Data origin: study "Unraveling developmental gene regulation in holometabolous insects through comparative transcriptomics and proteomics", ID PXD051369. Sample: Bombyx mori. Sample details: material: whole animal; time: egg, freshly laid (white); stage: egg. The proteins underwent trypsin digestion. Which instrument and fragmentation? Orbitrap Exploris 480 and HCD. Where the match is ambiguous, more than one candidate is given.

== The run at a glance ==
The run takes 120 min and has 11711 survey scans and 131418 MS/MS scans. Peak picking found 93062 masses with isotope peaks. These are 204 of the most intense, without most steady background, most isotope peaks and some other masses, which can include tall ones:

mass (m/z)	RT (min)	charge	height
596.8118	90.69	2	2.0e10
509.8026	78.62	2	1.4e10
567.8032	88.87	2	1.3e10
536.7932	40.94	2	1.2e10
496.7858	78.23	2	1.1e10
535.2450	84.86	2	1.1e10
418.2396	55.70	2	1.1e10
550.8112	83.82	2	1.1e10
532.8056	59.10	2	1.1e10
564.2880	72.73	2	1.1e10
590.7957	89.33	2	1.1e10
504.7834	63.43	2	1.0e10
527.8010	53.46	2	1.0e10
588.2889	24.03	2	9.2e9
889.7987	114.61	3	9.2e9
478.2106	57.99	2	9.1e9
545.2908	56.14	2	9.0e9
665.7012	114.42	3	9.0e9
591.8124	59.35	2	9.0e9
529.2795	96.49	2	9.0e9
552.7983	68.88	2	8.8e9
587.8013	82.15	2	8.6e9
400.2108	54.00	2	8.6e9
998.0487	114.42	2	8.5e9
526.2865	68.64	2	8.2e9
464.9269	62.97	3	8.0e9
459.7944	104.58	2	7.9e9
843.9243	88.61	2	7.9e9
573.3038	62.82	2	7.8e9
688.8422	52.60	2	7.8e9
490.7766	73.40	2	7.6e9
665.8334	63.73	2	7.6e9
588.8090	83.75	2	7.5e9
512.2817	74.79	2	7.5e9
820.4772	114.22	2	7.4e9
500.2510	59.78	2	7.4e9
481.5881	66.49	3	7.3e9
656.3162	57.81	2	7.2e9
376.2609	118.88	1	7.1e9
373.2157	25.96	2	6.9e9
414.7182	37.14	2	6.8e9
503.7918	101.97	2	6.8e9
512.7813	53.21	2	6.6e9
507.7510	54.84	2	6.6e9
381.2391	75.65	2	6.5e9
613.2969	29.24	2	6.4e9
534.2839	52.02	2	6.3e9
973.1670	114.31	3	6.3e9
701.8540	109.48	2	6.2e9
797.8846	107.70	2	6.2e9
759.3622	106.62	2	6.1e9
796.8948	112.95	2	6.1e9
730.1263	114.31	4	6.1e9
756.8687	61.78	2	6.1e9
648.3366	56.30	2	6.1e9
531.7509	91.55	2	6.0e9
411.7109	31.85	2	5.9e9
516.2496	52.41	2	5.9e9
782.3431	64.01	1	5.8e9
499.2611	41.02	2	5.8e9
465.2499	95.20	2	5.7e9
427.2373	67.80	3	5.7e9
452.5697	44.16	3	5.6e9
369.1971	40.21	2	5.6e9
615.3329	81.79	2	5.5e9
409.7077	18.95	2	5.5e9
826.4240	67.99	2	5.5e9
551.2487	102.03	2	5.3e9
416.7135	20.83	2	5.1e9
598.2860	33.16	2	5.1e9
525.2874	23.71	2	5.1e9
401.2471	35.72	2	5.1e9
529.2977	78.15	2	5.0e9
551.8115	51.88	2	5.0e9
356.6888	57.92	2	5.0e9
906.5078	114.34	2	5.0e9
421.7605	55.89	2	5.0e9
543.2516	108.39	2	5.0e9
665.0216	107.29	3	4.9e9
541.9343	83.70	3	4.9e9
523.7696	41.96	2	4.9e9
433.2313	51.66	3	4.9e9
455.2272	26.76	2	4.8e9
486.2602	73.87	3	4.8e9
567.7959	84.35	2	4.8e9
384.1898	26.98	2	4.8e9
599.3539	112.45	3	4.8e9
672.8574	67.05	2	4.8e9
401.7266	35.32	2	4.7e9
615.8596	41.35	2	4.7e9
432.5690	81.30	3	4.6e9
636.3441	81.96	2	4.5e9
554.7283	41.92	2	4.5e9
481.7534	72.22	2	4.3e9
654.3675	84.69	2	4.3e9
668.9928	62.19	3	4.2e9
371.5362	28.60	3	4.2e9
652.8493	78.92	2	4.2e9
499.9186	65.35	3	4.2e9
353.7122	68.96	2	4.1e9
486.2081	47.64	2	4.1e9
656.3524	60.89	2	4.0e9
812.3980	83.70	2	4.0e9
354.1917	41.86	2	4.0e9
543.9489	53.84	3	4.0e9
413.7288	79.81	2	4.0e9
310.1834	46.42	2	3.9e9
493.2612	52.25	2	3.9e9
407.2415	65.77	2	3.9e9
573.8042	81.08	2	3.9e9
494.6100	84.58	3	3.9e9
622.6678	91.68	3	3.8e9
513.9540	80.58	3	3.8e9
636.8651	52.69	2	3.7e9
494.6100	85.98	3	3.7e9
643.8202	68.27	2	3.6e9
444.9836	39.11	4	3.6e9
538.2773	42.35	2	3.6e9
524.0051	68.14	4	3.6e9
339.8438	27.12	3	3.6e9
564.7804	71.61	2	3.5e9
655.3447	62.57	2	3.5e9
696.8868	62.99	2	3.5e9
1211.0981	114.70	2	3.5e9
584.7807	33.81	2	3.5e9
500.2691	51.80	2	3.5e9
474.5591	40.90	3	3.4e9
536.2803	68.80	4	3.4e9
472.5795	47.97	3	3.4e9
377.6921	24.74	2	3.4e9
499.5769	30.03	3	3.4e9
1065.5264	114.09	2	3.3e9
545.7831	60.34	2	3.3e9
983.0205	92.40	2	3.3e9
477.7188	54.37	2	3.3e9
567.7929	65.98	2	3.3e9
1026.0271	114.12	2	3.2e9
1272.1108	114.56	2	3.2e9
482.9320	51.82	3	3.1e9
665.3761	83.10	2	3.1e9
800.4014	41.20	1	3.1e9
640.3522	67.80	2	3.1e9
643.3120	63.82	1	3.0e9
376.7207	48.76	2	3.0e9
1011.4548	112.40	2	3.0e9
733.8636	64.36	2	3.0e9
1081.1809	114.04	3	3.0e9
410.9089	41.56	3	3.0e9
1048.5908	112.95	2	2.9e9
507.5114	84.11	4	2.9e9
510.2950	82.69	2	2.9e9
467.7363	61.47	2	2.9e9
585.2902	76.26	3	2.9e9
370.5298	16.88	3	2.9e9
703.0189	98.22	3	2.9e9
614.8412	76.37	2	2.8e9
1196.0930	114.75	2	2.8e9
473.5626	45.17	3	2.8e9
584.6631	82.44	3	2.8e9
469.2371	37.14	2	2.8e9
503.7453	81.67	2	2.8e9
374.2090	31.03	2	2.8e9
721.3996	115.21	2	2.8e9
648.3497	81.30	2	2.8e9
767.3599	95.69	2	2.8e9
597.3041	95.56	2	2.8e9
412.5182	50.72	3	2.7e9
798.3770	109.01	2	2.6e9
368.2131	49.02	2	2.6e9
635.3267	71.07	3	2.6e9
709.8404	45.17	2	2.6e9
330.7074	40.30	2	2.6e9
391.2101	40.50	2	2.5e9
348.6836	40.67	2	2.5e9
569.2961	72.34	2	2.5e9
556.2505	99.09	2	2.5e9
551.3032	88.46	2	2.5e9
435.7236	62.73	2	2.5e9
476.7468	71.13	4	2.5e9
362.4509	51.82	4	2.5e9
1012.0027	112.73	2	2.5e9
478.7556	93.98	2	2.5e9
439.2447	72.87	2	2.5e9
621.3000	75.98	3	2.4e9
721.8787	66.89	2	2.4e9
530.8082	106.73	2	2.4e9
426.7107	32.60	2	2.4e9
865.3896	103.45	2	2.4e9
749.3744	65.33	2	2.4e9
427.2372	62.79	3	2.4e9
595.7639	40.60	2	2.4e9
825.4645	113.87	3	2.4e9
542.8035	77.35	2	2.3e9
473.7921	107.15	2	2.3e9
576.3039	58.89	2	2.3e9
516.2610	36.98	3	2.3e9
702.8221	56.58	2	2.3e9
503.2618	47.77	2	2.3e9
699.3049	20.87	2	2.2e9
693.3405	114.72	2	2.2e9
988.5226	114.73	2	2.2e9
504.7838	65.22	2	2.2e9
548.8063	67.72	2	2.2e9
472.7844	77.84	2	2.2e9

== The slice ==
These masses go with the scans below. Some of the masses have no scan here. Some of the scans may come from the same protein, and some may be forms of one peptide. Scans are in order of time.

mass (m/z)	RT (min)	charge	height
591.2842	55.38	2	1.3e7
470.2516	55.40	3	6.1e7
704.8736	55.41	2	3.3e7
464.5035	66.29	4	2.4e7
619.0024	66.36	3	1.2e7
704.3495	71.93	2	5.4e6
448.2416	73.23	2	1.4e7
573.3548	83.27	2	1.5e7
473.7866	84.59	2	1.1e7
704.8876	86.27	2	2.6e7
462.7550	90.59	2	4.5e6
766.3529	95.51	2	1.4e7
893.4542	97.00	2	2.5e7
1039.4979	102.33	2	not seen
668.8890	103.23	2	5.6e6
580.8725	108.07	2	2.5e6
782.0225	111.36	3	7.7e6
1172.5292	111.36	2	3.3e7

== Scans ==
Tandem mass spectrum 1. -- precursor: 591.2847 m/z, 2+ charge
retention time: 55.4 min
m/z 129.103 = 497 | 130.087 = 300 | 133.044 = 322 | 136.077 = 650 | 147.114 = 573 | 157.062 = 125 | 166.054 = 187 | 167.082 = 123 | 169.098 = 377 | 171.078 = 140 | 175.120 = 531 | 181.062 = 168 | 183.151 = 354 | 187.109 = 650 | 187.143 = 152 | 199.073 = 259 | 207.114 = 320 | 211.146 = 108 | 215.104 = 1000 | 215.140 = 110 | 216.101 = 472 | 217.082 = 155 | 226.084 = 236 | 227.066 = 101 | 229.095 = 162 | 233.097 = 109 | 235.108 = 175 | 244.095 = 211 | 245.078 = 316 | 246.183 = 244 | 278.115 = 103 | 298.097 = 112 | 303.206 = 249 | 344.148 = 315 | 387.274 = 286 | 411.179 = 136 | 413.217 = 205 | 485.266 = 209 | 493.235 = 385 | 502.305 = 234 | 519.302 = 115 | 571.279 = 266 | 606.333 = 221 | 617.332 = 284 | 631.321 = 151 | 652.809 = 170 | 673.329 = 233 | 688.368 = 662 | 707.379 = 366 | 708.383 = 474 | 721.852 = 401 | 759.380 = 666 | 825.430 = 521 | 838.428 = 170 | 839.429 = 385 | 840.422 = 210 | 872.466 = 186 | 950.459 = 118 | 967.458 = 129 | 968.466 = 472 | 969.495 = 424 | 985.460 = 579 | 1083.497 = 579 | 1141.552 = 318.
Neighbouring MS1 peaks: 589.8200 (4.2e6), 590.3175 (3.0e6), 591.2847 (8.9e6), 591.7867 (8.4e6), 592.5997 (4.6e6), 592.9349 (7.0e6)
Leading candidate: VDEMTSC[Carbamidomethyl]IVK
Probability: 99%
Protein: 27 kDa glycoprotein (Q8T113)
Assignments:
* 147.11 = y1
* 246.18 = y2
* 519.30 = y4
* 606.33 = y5
* 707.38 = y6
* 838.43 = y7
* 967.46 = y8
* 215.10 = b2
* 344.15 = b3
* 129.10 = y1-H2O
* 130.09 = y1-NH3
* 187.11 = a2
* 133.04 = Imm-C(cam)

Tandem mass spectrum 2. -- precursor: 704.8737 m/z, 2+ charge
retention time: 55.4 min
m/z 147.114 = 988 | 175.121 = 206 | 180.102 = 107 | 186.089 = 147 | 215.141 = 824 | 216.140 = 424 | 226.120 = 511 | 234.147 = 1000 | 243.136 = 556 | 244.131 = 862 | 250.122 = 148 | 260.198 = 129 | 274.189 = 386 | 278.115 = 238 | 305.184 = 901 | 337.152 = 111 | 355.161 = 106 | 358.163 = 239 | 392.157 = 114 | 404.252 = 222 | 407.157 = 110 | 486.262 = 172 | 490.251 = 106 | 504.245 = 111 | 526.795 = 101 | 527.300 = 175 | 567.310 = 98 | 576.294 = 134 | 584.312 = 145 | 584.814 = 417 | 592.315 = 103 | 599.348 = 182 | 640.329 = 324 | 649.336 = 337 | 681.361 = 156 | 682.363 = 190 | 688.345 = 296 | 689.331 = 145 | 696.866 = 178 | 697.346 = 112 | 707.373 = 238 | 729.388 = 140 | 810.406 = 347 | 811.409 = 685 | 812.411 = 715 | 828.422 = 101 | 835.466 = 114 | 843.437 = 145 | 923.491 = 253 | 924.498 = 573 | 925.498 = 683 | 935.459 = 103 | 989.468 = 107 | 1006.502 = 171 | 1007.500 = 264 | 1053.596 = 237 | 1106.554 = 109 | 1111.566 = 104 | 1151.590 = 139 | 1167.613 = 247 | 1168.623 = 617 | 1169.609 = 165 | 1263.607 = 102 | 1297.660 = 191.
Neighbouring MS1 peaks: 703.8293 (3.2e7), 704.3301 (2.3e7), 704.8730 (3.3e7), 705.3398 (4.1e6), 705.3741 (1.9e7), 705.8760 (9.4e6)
Leading candidate: IEDKIENYVASK
Probability: 99%
Protein: Spherulin-2A (A0A8R2AFG3)
Assignments:
* 147.11 = y1
* 234.15 = y2
* 305.18 = y3
* 404.25 = y4
* 681.36 = y6
* 810.41 = y7
* 923.49 = y8
* 243.14 = b2
* 358.16 = b3
* 486.26 = b4
* 599.35 = b5
* 215.14 = a2
* 407.16 = ENY internal

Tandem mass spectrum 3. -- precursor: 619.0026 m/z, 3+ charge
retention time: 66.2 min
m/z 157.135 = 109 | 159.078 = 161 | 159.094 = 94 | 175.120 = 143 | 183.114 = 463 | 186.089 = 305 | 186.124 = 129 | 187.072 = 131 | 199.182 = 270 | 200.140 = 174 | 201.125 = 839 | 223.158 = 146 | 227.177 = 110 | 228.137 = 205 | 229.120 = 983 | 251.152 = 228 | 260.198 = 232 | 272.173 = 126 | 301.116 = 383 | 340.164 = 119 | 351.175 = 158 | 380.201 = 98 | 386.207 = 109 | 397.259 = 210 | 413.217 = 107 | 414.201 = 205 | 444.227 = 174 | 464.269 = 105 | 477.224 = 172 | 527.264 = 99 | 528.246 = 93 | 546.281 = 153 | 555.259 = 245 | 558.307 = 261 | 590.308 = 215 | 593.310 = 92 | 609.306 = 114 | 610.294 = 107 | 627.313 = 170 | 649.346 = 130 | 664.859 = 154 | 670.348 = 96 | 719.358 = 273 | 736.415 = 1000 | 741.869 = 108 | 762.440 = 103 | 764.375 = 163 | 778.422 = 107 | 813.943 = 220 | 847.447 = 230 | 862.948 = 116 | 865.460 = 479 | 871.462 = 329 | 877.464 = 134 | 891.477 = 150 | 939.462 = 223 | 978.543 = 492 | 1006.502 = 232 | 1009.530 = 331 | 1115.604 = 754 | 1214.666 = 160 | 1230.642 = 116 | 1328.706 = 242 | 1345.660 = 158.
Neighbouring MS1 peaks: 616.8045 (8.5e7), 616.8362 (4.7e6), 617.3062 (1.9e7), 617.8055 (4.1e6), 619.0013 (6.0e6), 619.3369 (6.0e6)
Leading candidate: IDANINVHLEPNQHIK
Probability: 99%
Protein: Spherulin-2A (A0A8R2AFG3)
Assignments:
* 260.20 = y2
* 397.26 = y3
* 736.42 = y6
* 865.46 = y7
* 978.54 = y8
* 1115.60 = y9
* 558.31 = y9++
* 1214.67 = y10
* 1328.71 = y11
* 664.86 = y11++
* 778.42 = y13++
* 813.94 = y14++
* 871.46 = y15++
* 229.12 = b2
* 414.20 = b4
* 877.46 = b8
* 847.45 = y7-H2O
* 862.95 = y15-NH3++
* 201.13 = a2
* 386.21 = a4
* 159.08 = DA-CO internal
* 186.09 = AN internal
* 187.07 = DA internal
* 200.14 = NI-CO internal
* 223.16 = HL-CO internal
* 228.14 = NI internal
* 251.15 = HL internal
* 301.12 = DAN internal
* 340.16 = PNQ internal
* 413.22 = ANIN internal
* 477.22 = PNQH internal
* 590.31 = PNQHI internal

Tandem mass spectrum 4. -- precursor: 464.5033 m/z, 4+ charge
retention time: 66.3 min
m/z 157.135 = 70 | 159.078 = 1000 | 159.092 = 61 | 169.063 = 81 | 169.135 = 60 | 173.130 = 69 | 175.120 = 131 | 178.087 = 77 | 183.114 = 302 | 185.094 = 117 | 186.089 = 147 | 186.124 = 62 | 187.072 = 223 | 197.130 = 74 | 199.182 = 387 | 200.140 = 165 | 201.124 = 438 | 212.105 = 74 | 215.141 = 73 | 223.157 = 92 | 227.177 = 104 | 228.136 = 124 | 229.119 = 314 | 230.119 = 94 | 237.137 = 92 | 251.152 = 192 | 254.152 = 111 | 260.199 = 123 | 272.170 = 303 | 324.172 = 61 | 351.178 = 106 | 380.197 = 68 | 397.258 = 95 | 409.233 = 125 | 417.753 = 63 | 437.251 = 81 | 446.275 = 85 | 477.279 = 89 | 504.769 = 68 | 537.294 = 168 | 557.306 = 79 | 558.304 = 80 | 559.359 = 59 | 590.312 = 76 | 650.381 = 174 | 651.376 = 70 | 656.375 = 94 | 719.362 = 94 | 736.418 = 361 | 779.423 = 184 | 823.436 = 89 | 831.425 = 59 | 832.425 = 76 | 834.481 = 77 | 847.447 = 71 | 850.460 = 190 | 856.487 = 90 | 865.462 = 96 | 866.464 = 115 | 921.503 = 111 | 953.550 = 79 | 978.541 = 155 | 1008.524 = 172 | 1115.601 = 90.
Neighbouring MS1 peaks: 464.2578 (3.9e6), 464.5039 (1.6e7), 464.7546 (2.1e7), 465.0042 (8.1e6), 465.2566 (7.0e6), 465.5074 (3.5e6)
The same neutral mass as scan 3, at another charge and at about the same time. Recurring here: that scan's b2, y2, y3, y6, y7, y8, y9 and y9++.
Leading candidate: IDANINVHLEPNQHIK
Probability: 90%
Protein: Spherulin-2A (A0A8R2AFG3)
Assignments:
* 260.20 = y2
* 397.26 = y3
* 736.42 = y6
* 865.46 = y7
* 978.54 = y8
* 1115.60 = y9
* 558.30 = y9++
* 229.12 = b2
* 847.45 = y7-H2O
* 201.12 = a2
* 351.18 = NVH internal
* 380.20 = HLE internal
* 590.31 = PNQHI internal
Probably mixed in: SAILSAAELQHPR, 3+, precursor 464.93. Ions: b2 159.08, y1 175.12, y3 409.23, y4 537.29, y5 650.38, y6 779.42, y7 850.46, b9 856.49, y9 1008.52

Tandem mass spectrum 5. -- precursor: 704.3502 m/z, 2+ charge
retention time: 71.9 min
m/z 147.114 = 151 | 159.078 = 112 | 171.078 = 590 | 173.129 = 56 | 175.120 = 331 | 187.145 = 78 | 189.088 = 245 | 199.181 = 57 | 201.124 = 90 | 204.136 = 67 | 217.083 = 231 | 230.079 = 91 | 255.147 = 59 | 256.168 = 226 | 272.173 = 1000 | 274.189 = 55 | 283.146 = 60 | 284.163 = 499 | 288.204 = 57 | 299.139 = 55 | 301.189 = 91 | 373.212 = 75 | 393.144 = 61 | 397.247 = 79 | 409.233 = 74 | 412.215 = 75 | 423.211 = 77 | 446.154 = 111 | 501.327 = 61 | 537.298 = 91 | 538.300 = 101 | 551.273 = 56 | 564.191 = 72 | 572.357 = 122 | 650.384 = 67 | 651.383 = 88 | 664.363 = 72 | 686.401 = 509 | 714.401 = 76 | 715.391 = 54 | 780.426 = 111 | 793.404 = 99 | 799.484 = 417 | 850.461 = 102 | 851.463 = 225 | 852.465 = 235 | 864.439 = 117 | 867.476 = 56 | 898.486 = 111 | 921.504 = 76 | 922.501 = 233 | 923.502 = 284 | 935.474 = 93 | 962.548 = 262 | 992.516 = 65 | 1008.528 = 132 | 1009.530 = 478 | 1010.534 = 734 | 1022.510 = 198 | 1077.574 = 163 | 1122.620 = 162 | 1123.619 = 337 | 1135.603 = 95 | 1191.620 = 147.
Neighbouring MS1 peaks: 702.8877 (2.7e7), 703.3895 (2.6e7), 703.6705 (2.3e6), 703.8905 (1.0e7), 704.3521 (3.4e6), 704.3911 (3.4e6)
Leading candidate: SENDYINANLVR
Probability: 99%
Protein: protein-tyrosine-phosphatase (100579140, A0A8R2C9K8)
Assignments:
* 175.12 = y1
* 274.19 = y2
* 572.36 = y5
* 686.40 = y6
* 799.48 = y7
* 962.55 = y8
* 1077.57 = y9
* 1191.62 = y10
* 217.08 = b2
* 446.15 = b4
* 189.09 = a2
* 393.14 = NDY internal

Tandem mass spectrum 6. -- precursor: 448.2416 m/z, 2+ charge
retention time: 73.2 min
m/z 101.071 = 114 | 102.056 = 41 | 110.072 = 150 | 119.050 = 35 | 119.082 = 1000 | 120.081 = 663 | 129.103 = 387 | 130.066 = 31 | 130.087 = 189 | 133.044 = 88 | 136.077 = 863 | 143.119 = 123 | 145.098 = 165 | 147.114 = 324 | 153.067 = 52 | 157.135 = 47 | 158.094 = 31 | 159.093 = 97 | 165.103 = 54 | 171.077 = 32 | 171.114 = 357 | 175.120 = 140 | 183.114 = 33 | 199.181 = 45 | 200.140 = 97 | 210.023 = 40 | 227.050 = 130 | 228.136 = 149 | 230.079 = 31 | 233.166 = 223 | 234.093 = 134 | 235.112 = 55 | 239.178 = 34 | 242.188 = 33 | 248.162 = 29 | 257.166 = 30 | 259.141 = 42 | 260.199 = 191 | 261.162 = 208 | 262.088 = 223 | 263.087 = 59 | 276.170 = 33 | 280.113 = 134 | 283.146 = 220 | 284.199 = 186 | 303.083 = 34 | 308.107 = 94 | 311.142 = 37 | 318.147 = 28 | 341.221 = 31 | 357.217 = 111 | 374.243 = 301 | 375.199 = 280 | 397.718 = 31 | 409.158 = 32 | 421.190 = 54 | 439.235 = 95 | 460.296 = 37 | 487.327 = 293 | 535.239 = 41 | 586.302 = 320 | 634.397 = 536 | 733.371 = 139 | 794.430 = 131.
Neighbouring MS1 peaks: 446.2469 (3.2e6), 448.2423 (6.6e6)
Leading candidate: TC[Carbamidomethyl]FLNLK
Probability: 99%
Protein: 27 kDa glycoprotein (Q8T113)
Assignments:
* 147.11 = y1
* 260.20 = y2
* 374.24 = y3
* 487.33 = y4
* 634.40 = y5
* 794.43 = y6
* 397.72 = y6++
* 262.09 = b2
* 409.16 = b3
* 129.10 = y1-H2O
* 130.09 = y1-NH3
* 242.19 = y2-H2O
* 357.22 = y3-NH3
* 234.09 = a2
* 439.24 = precursor-H2O++
* 341.22 = LNL internal
* 535.24 = C[Carbamidomethyl]FLN internal
* 120.08 = Imm-F
* 133.04 = Imm-C(cam)

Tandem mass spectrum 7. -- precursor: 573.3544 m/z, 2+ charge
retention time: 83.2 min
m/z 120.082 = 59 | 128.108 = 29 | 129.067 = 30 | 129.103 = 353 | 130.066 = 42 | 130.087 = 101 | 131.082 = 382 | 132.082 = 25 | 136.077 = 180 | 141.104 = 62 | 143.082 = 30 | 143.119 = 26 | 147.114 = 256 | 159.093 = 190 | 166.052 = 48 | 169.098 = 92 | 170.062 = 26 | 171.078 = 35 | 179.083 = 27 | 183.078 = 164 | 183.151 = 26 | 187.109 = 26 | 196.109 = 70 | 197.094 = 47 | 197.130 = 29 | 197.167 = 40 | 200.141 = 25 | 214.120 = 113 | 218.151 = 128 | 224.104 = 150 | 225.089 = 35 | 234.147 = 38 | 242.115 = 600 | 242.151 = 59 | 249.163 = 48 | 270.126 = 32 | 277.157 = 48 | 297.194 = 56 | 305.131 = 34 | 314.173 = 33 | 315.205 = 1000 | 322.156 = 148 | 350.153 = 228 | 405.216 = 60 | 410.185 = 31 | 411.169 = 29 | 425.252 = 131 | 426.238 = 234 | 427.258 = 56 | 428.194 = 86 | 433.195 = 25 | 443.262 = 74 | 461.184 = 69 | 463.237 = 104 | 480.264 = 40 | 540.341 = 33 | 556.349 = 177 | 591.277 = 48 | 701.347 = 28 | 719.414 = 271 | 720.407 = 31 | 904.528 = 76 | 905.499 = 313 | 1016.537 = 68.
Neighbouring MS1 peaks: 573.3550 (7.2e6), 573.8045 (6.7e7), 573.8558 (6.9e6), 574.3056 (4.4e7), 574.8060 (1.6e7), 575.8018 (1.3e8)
Leading candidate: KIAIEIIMSK
Probability: 40%
Protein: Spherulin-2A (A0A8R2AFG3), if the peptide is right
Assignments:
* 147.11 = y1
* 234.15 = y2
* 720.41 = y6
* 904.53 = y8
* 129.10 = y1-H2O
* 130.09 = y1-NH3

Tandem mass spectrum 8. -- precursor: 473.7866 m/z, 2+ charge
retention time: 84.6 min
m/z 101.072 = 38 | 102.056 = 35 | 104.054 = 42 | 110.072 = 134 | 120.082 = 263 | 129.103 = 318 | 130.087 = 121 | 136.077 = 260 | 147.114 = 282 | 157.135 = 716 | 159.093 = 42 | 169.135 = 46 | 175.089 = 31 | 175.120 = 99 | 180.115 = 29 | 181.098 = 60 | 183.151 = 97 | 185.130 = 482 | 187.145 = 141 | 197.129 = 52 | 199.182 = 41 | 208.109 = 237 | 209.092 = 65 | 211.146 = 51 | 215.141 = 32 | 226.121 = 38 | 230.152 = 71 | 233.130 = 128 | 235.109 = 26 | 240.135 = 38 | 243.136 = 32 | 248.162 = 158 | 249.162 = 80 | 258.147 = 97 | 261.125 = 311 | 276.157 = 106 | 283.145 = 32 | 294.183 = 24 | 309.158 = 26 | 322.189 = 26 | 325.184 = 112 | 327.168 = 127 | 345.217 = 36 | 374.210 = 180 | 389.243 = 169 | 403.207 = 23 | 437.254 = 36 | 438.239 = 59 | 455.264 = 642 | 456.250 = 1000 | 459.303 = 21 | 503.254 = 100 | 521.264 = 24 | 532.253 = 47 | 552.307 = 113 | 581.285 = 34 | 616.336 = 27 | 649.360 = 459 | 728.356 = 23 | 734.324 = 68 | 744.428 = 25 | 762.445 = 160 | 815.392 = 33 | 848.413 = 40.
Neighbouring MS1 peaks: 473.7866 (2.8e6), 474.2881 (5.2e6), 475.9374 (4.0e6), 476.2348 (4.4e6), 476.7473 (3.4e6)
Leading candidate: ALLPYIEK
Probability: 98%
Protein: Trafficking protein particle complex subunit 8 (A0A8R2LUZ1)
Assignments:
* 147.11 = y1
* 276.16 = y2
* 389.24 = y3
* 552.31 = y4
* 649.36 = y5
* 325.18 = y5++
* 762.45 = y6
* 185.13 = b2
* 129.10 = y1-H2O
* 130.09 = y1-NH3
* 258.15 = y2-H2O
* 744.43 = y6-H2O
* 157.14 = a2
* 374.21 = LPY internal
* 503.25 = PYIE internal
* 102.06 = Imm-E
* 136.08 = Imm-Y

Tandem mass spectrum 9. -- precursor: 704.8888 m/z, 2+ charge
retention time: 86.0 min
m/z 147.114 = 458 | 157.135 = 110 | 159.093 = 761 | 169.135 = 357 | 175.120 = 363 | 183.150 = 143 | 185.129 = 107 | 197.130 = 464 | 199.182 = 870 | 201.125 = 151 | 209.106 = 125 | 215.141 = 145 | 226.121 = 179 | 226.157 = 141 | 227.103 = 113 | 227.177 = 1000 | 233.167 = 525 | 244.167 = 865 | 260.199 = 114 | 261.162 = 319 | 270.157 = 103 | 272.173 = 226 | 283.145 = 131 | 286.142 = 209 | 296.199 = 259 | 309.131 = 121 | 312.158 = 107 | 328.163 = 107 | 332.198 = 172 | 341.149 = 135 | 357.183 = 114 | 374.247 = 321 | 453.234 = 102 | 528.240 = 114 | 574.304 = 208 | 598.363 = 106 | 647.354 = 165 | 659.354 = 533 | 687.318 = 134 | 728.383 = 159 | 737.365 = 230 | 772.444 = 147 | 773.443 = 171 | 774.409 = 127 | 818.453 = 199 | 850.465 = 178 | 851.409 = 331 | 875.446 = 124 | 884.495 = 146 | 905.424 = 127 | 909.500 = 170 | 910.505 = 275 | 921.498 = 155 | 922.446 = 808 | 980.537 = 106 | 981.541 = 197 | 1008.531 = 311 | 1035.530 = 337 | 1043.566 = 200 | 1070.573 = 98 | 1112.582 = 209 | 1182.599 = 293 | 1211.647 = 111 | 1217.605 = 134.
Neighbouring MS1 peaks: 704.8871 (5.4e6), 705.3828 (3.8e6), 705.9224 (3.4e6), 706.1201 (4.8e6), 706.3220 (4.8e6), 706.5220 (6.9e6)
Leading candidate: ILFIANYNQNAK
Probability: 99%
Protein: Spherulin-2A (A0A8R2AFG3)
Assignments:
* 147.11 = y1
* 332.20 = y3
* 574.30 = y5
* 737.37 = y6
* 851.41 = y7
* 922.45 = y8
* 1035.53 = y9
* 1182.60 = y10
* 227.18 = b2
* 374.25 = b3
* 201.13 = y2-NH3
* 905.42 = y8-NH3
* 818.45 = b7-NH3
* 199.18 = a2

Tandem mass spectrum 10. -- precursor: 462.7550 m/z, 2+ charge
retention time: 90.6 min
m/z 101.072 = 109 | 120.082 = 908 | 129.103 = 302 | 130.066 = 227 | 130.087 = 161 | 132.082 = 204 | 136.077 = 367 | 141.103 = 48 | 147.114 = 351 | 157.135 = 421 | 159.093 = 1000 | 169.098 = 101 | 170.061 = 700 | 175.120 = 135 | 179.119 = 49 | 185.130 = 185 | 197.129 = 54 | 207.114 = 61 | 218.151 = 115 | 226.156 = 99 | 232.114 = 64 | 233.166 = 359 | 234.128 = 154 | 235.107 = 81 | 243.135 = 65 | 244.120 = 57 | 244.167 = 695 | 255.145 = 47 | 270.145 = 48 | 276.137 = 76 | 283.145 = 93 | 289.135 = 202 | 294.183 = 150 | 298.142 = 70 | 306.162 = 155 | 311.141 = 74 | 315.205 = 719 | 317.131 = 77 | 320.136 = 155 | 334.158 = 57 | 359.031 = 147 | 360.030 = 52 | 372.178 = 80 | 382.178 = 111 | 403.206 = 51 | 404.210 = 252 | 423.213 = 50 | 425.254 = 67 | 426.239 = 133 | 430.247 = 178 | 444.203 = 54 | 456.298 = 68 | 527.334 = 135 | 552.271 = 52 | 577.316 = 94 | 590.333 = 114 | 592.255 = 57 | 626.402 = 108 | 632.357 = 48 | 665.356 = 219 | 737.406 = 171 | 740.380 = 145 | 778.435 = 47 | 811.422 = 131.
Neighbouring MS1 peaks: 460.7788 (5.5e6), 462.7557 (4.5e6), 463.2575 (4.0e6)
Leading candidate: LAYFWPK
Probability: 99%
Protein: Elongator complex protein 1 (Elp1, D9N4J5)
Assignments:
* 147.11 = y1
* 244.17 = y2
* 430.25 = y3
* 577.32 = y4
* 740.38 = y5
* 811.42 = y6
* 185.13 = b2
* 129.10 = y1-H2O
* 130.09 = y1-NH3
* 226.16 = y2-H2O
* 157.14 = a2
* 283.15 = YF-CO internal
* 306.16 = FW-CO internal
* 311.14 = YF internal
* 334.16 = FW internal
* 382.18 = AYF internal
* 120.08 = Imm-F
* 136.08 = Imm-Y
* 159.09 = Imm-W

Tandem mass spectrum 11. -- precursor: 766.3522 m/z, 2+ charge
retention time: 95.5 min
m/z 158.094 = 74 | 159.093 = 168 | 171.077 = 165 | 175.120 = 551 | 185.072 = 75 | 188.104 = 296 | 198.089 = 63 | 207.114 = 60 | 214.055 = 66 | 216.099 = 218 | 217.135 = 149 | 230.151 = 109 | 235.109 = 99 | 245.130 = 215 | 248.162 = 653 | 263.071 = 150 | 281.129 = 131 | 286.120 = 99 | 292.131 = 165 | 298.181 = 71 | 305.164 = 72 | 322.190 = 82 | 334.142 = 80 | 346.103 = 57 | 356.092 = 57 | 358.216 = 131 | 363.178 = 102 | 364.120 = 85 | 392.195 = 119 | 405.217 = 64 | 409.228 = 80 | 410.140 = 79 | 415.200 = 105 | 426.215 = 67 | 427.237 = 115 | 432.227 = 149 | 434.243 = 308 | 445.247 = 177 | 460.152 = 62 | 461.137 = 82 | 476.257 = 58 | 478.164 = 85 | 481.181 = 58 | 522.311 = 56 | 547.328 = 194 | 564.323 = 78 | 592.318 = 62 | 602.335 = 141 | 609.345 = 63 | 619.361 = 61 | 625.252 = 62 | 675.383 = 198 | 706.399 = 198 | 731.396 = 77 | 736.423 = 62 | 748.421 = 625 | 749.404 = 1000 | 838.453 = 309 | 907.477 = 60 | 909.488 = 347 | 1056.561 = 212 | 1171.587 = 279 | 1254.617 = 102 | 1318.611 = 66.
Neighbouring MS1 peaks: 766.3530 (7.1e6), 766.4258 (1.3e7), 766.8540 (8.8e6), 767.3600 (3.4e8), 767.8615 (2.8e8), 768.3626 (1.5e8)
Leading candidate: unassigned

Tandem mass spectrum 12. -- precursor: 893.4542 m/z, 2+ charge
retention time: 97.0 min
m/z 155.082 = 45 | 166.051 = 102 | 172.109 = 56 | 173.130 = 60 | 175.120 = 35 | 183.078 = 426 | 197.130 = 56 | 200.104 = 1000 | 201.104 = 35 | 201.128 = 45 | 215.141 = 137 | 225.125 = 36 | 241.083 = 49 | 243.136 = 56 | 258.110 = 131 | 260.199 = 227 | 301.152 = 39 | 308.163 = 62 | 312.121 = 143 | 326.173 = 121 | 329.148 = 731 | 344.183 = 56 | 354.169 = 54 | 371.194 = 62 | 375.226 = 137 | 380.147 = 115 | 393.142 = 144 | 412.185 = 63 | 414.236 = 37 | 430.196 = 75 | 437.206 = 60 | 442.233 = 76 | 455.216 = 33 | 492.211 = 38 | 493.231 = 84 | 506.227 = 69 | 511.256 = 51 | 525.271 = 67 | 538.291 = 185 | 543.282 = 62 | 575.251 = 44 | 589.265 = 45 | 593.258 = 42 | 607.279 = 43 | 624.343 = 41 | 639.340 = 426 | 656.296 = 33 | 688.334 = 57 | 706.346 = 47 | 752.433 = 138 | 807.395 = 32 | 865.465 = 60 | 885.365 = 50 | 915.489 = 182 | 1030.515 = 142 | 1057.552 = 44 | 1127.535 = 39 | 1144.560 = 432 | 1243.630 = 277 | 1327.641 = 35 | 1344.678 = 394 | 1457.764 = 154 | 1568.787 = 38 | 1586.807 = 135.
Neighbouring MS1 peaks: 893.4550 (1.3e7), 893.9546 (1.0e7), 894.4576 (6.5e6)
Leading candidate: AQELTVNDYITYDIK
Probability: 99%
Protein: Spherulin-2A (A0A8R2AFG3)
Assignments:
* 260.20 = y2
* 375.23 = y3
* 538.29 = y4
* 639.34 = y5
* 915.49 = y7
* 1030.52 = y8
* 1144.56 = y9
* 1243.63 = y10
* 1344.68 = y11
* 1457.76 = y12
* 1586.81 = y13
* 200.10 = b2
* 329.15 = b3
* 442.23 = b4
* 543.28 = b5
* 1127.54 = y9-NH3
* 1327.64 = y11-NH3
* 1568.79 = y13-H2O
* 183.08 = b2-NH3
* 312.12 = b3-NH3
* 525.27 = b5-H2O
* 624.34 = b6-H2O
* 172.11 = a2
* 301.15 = a3
* 414.24 = a4
* 197.13 = LT-H2O internal
* 215.14 = LT internal
* 225.13 = EL-H2O internal
* 243.14 = EL internal
* 258.11 = QE internal
* 326.17 = ELT-H2O internal
* 344.18 = ELT internal
* 371.19 = QEL internal
* 380.15 = TYD internal
* 393.14 = NDY internal
* 430.20 = TVND internal
* 492.21 = VNDY internal
* 493.23 = DYIT internal
* 506.23 = NDYI internal

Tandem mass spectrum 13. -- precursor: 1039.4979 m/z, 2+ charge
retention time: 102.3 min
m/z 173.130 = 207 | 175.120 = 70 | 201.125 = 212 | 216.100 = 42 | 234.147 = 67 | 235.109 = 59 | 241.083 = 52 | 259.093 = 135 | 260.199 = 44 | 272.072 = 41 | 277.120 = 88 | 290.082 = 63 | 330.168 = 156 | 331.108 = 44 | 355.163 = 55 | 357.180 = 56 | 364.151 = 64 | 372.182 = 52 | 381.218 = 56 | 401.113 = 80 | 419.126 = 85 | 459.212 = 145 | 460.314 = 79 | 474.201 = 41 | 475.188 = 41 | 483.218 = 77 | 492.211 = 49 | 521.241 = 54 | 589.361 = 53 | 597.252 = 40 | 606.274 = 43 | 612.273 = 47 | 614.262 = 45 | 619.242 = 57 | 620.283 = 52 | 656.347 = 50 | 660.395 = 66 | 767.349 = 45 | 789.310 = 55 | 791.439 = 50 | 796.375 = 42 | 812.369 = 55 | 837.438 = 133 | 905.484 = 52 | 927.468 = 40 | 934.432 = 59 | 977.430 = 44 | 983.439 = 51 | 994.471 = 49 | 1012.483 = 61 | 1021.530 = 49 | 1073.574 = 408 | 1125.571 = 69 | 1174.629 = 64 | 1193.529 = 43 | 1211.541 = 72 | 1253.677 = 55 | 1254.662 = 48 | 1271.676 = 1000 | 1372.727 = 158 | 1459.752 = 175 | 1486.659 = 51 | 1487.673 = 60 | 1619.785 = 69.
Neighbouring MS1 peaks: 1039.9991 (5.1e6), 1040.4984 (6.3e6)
Leading candidate: SLEEC[Carbamidomethyl]STPTPANMAESLIK
Probability: 99%
Protein: 27 kDa glycoprotein (Q8T113)
Assignments:
* 260.20 = y2
* 460.31 = y4
* 589.36 = y5
* 660.40 = y6
* 791.44 = y7
* 905.48 = y8
* 1073.57 = y10
* 1174.63 = y11
* 1271.68 = y12
* 1372.73 = y13
* 1459.75 = y14
* 1619.79 = y15
* 201.13 = b2
* 330.17 = b3
* 459.21 = b4
* 619.24 = b5
* 789.31 = b7-H2O
* 173.13 = a2
* 241.08 = EE-H2O internal
* 259.09 = EE internal
* 272.07 = EC[Carbamidomethyl]-H2O internal
* 290.08 = EC[Carbamidomethyl] internal
* 372.18 = LEE internal
* 401.11 = EEC[Carbamidomethyl]-H2O internal
* 419.13 = EEC[Carbamidomethyl] internal
* 614.26 = PANMAE internal

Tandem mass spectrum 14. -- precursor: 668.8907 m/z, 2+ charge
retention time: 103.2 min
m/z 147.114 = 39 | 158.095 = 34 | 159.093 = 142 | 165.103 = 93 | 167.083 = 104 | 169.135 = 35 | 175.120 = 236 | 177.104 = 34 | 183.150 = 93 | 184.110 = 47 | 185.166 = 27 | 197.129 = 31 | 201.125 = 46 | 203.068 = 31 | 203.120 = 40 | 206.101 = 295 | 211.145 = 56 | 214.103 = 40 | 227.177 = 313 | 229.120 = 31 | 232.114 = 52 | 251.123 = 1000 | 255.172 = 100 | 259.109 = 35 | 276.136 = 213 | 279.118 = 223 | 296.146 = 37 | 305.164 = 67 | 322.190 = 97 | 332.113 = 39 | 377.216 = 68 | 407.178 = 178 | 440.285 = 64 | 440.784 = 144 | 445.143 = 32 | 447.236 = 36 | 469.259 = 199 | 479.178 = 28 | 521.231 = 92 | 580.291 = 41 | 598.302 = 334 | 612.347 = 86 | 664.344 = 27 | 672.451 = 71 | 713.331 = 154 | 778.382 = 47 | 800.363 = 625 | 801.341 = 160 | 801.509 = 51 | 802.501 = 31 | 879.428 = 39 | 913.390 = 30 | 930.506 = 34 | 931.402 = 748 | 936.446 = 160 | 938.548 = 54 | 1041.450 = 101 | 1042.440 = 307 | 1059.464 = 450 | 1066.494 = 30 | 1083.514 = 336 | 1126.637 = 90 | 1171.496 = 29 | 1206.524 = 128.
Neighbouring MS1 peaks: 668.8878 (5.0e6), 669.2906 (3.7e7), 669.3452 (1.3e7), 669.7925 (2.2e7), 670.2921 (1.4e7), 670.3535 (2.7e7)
Leading candidate: IPPVIQEINWK
Probability: 90%
Protein: Elongator complex protein 1 (Elp1, D9N4J5)
Assignments:
* 147.11 = y1
* 447.24 = y3
* 930.51 = y7
* 1126.64 = y9
* 612.35 = y10++
* 211.15 = b2
* 183.15 = a2
* 159.09 = Imm-W
Probably mixed in: MFQMSDEFFR, 2+, precursor 669.29. Ions: y1 175.12, b2 279.12, y2 322.19, b3 407.18, y3 469.26, y4 598.30, y5 713.33, y6 800.36, y7 931.40, y8 1059.46, y9 1206.52

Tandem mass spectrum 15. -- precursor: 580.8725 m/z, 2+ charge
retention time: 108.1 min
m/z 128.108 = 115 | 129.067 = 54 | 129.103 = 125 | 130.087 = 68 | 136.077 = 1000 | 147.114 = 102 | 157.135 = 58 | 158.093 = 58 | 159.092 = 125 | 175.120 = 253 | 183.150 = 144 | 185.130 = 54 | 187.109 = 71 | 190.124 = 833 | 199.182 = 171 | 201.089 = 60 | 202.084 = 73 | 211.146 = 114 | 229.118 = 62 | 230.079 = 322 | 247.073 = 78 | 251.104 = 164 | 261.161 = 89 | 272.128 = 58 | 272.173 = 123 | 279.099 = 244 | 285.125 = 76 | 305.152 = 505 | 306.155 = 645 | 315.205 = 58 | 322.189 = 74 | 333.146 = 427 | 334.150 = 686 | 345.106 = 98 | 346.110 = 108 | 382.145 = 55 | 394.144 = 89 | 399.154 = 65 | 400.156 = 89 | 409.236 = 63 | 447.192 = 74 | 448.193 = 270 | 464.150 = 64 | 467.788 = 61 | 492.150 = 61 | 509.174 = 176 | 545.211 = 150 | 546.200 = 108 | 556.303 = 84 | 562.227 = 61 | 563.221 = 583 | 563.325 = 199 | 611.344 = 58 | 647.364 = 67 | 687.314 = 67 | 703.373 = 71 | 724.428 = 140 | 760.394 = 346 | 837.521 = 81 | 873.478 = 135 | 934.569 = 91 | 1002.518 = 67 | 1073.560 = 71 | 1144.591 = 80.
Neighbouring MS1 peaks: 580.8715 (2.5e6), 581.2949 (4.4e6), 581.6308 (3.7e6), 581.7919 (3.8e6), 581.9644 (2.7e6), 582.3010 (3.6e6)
Leading candidate: ILPLLTTYVK
Probability: 99%
Protein: Elongator complex protein 1 (Elp1, D9N4J5)
Assignments:
* 147.11 = y1
* 611.34 = y5
* 724.43 = y6
* 837.52 = y7
* 934.57 = y8
* 467.79 = y8++
* 129.10 = y1-H2O
* 130.09 = y1-NH3
* 199.18 = a2
* 136.08 = Imm-Y

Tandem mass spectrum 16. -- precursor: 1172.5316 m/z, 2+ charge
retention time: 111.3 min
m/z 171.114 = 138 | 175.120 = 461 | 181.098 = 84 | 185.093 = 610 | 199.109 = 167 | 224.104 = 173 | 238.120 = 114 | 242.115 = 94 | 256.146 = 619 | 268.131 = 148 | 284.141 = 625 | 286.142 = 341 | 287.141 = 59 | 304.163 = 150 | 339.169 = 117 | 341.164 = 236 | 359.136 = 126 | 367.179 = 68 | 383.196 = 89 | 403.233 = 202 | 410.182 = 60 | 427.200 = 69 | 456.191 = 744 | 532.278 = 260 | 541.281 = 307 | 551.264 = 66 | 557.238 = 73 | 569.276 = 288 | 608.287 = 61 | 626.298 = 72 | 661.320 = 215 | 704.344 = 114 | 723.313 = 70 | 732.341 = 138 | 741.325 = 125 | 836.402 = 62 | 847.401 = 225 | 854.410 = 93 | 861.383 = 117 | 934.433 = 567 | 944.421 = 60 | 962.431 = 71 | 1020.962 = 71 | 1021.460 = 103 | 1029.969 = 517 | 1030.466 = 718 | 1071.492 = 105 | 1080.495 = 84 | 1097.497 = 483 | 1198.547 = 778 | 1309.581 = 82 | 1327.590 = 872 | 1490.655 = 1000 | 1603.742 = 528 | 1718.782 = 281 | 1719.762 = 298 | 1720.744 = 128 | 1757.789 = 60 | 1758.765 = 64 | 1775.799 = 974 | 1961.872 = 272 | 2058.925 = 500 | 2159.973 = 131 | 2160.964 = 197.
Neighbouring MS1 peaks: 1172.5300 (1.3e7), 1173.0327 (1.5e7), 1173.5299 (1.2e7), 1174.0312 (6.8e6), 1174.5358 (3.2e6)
Leading candidate: SPTPWGDLYETYSWEEVER
Probability: 99%
Protein: Spherulin-2A (A0A8R2AFG3)
Assignments:
* 175.12 = y1
* 304.16 = y2
* 403.23 = y3
* 532.28 = y4
* 661.32 = y5
* 847.40 = y6
* 934.43 = y7
* 1097.50 = y8
* 1198.55 = y9
* 1327.59 = y10
* 1490.66 = y11
* 1603.74 = y12
* 1718.78 = y13
* 1775.80 = y14
* 1961.87 = y15
* 2058.93 = y16
* 1029.97 = y16++
* 2159.97 = y17
* 1080.50 = y17++
* 185.09 = b2
* 286.14 = b3
* 383.20 = b4
* 569.28 = b5
* 626.30 = b6
* 741.33 = b7
* 854.41 = b8
* 1309.58 = y10-H2O
* 1757.79 = y14-H2O
* 1758.77 = y14-NH3
* 1020.96 = y16-H2O++
* 1021.46 = y16-NH3++
* 1071.49 = y17-H2O++
* 268.13 = b3-H2O
* 551.26 = b5-H2O
* 608.29 = b6-H2O
* 723.31 = b7-H2O
* 836.40 = b8-H2O
* 541.28 = a5
* 171.11 = PT-CO internal
* 181.10 = PT-H2O internal
* 199.11 = PT internal
* 256.15 = PW-CO internal
* 284.14 = PW internal
* 341.16 = PWG internal
* 359.14 = WGD internal
* 456.19 = PWGD internal
* 732.34 = PWGDLY internal
* 1030.47 = y16++ 13C
* 2160.96 = y17 13C

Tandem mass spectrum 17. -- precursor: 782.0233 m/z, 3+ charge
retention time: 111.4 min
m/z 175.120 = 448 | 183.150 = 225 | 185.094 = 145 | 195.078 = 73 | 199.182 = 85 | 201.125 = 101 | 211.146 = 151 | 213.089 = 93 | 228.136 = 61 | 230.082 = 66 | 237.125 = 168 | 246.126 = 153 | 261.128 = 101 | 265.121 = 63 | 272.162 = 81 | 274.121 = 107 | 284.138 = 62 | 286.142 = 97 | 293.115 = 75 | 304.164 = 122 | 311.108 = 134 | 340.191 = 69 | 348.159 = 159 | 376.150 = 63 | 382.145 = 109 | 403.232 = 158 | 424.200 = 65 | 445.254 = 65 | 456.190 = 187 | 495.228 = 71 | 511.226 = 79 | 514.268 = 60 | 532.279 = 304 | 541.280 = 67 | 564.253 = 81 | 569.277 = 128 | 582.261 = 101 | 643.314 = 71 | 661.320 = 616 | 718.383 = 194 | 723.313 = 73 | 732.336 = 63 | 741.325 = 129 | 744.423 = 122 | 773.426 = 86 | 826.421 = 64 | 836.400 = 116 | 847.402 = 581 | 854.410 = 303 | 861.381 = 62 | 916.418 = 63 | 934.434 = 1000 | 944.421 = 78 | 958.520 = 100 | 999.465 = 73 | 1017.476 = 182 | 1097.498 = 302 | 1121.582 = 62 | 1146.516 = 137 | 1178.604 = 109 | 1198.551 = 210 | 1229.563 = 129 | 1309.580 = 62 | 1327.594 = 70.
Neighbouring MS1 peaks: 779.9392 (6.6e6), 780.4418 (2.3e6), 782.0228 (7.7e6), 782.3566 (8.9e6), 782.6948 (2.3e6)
The same neutral mass as scan 16, in a different charge state and at about the same time. Shared peaks include scan 16's y3, y4, y5, y6, y7, y8, y9 and y10.
Leading candidate: SPTPWGDLYETYSWEEVER
Probability: 99%
Protein: Spherulin-2A (A0A8R2AFG3)
Assignments:
* 175.12 = y1
* 304.16 = y2
* 403.23 = y3
* 532.28 = y4
* 661.32 = y5
* 847.40 = y6
* 424.20 = y6++
* 934.43 = y7
* 1097.50 = y8
* 1198.55 = y9
* 1327.59 = y10
* 185.09 = b2
* 286.14 = b3
* 569.28 = b5
* 741.33 = b7
* 854.41 = b8
* 1017.48 = b9
* 1146.52 = b10
* 514.27 = y4-H2O
* 643.31 = y5-H2O
* 916.42 = y7-H2O
* 1309.58 = y10-H2O
* 723.31 = b7-H2O
* 836.40 = b8-H2O
* 999.47 = b9-H2O
* 1229.56 = b11-H2O
* 541.28 = a5
* 826.42 = a8
* 237.13 = TY-CO internal
* 246.13 = SW-CO internal
* 265.12 = TY internal
* 274.12 = SW internal
* 293.12 = YE internal
* 456.19 = PWGD internal
* 732.34 = PWGDLY internal

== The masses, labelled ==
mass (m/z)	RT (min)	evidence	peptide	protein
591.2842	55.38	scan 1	VDEMTSC[Carbamidomethyl]IVK	27 kDa glycoprotein (Q8T113)
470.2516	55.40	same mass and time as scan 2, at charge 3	IEDKIENYVASK	Spherulin-2A (A0A8R2AFG3)
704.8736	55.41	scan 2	IEDKIENYVASK	Spherulin-2A (A0A8R2AFG3)
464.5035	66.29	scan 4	IDANINVHLEPNQHIK	Spherulin-2A (A0A8R2AFG3)
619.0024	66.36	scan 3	IDANINVHLEPNQHIK	Spherulin-2A (A0A8R2AFG3)
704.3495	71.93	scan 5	SENDYINANLVR	protein-tyrosine-phosphatase (A0A8R2C9K8)
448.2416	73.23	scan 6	TC[Carbamidomethyl]FLNLK	27 kDa glycoprotein (Q8T113)
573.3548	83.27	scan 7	KIAIEIIMSK (only a guess)	Spherulin-2A (A0A8R2AFG3), if the peptide is right
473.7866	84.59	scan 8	ALLPYIEK	Trafficking protein particle complex subunit 8 (A0A8R2LUZ1)
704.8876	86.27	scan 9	ILFIANYNQNAK	Spherulin-2A (A0A8R2AFG3)
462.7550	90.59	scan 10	LAYFWPK	Elp1
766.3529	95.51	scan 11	unlabelled	-
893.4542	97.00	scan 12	AQELTVNDYITYDIK	Spherulin-2A (A0A8R2AFG3)
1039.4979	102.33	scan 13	SLEEC[Carbamidomethyl]STPTPANMAESLIK	27 kDa glycoprotein (Q8T113)
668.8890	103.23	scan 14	IPPVIQEINWK	Elp1
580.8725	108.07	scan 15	ILPLLTTYVK	Elp1
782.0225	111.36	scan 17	SPTPWGDLYETYSWEEVER	Spherulin-2A (A0A8R2AFG3)
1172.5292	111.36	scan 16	SPTPWGDLYETYSWEEVER	Spherulin-2A (A0A8R2AFG3)

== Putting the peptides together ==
- Scans 1, 6 and 13: 3 peptides of 27 kDa glycoprotein (Q8T113). These scans cover residues 156-162 and 183-211 of its 227 residues.
- Scans 2, 3, 4, 9, 12, 16 and 17: 5 peptides of Spherulin-2A (A0A8R2AFG3). These scans cover residues 75-93, 130-141, 145-159, 166-177 and 184-199 of its 290 residues. Scan 7 may belong here too.
- Scans 10, 14 and 15: 3 peptides of Elongator complex protein 1 (Elp1, D9N4J5). These scans cover residues 790-799, 990-996 and 1257-1267 of its 1272 residues.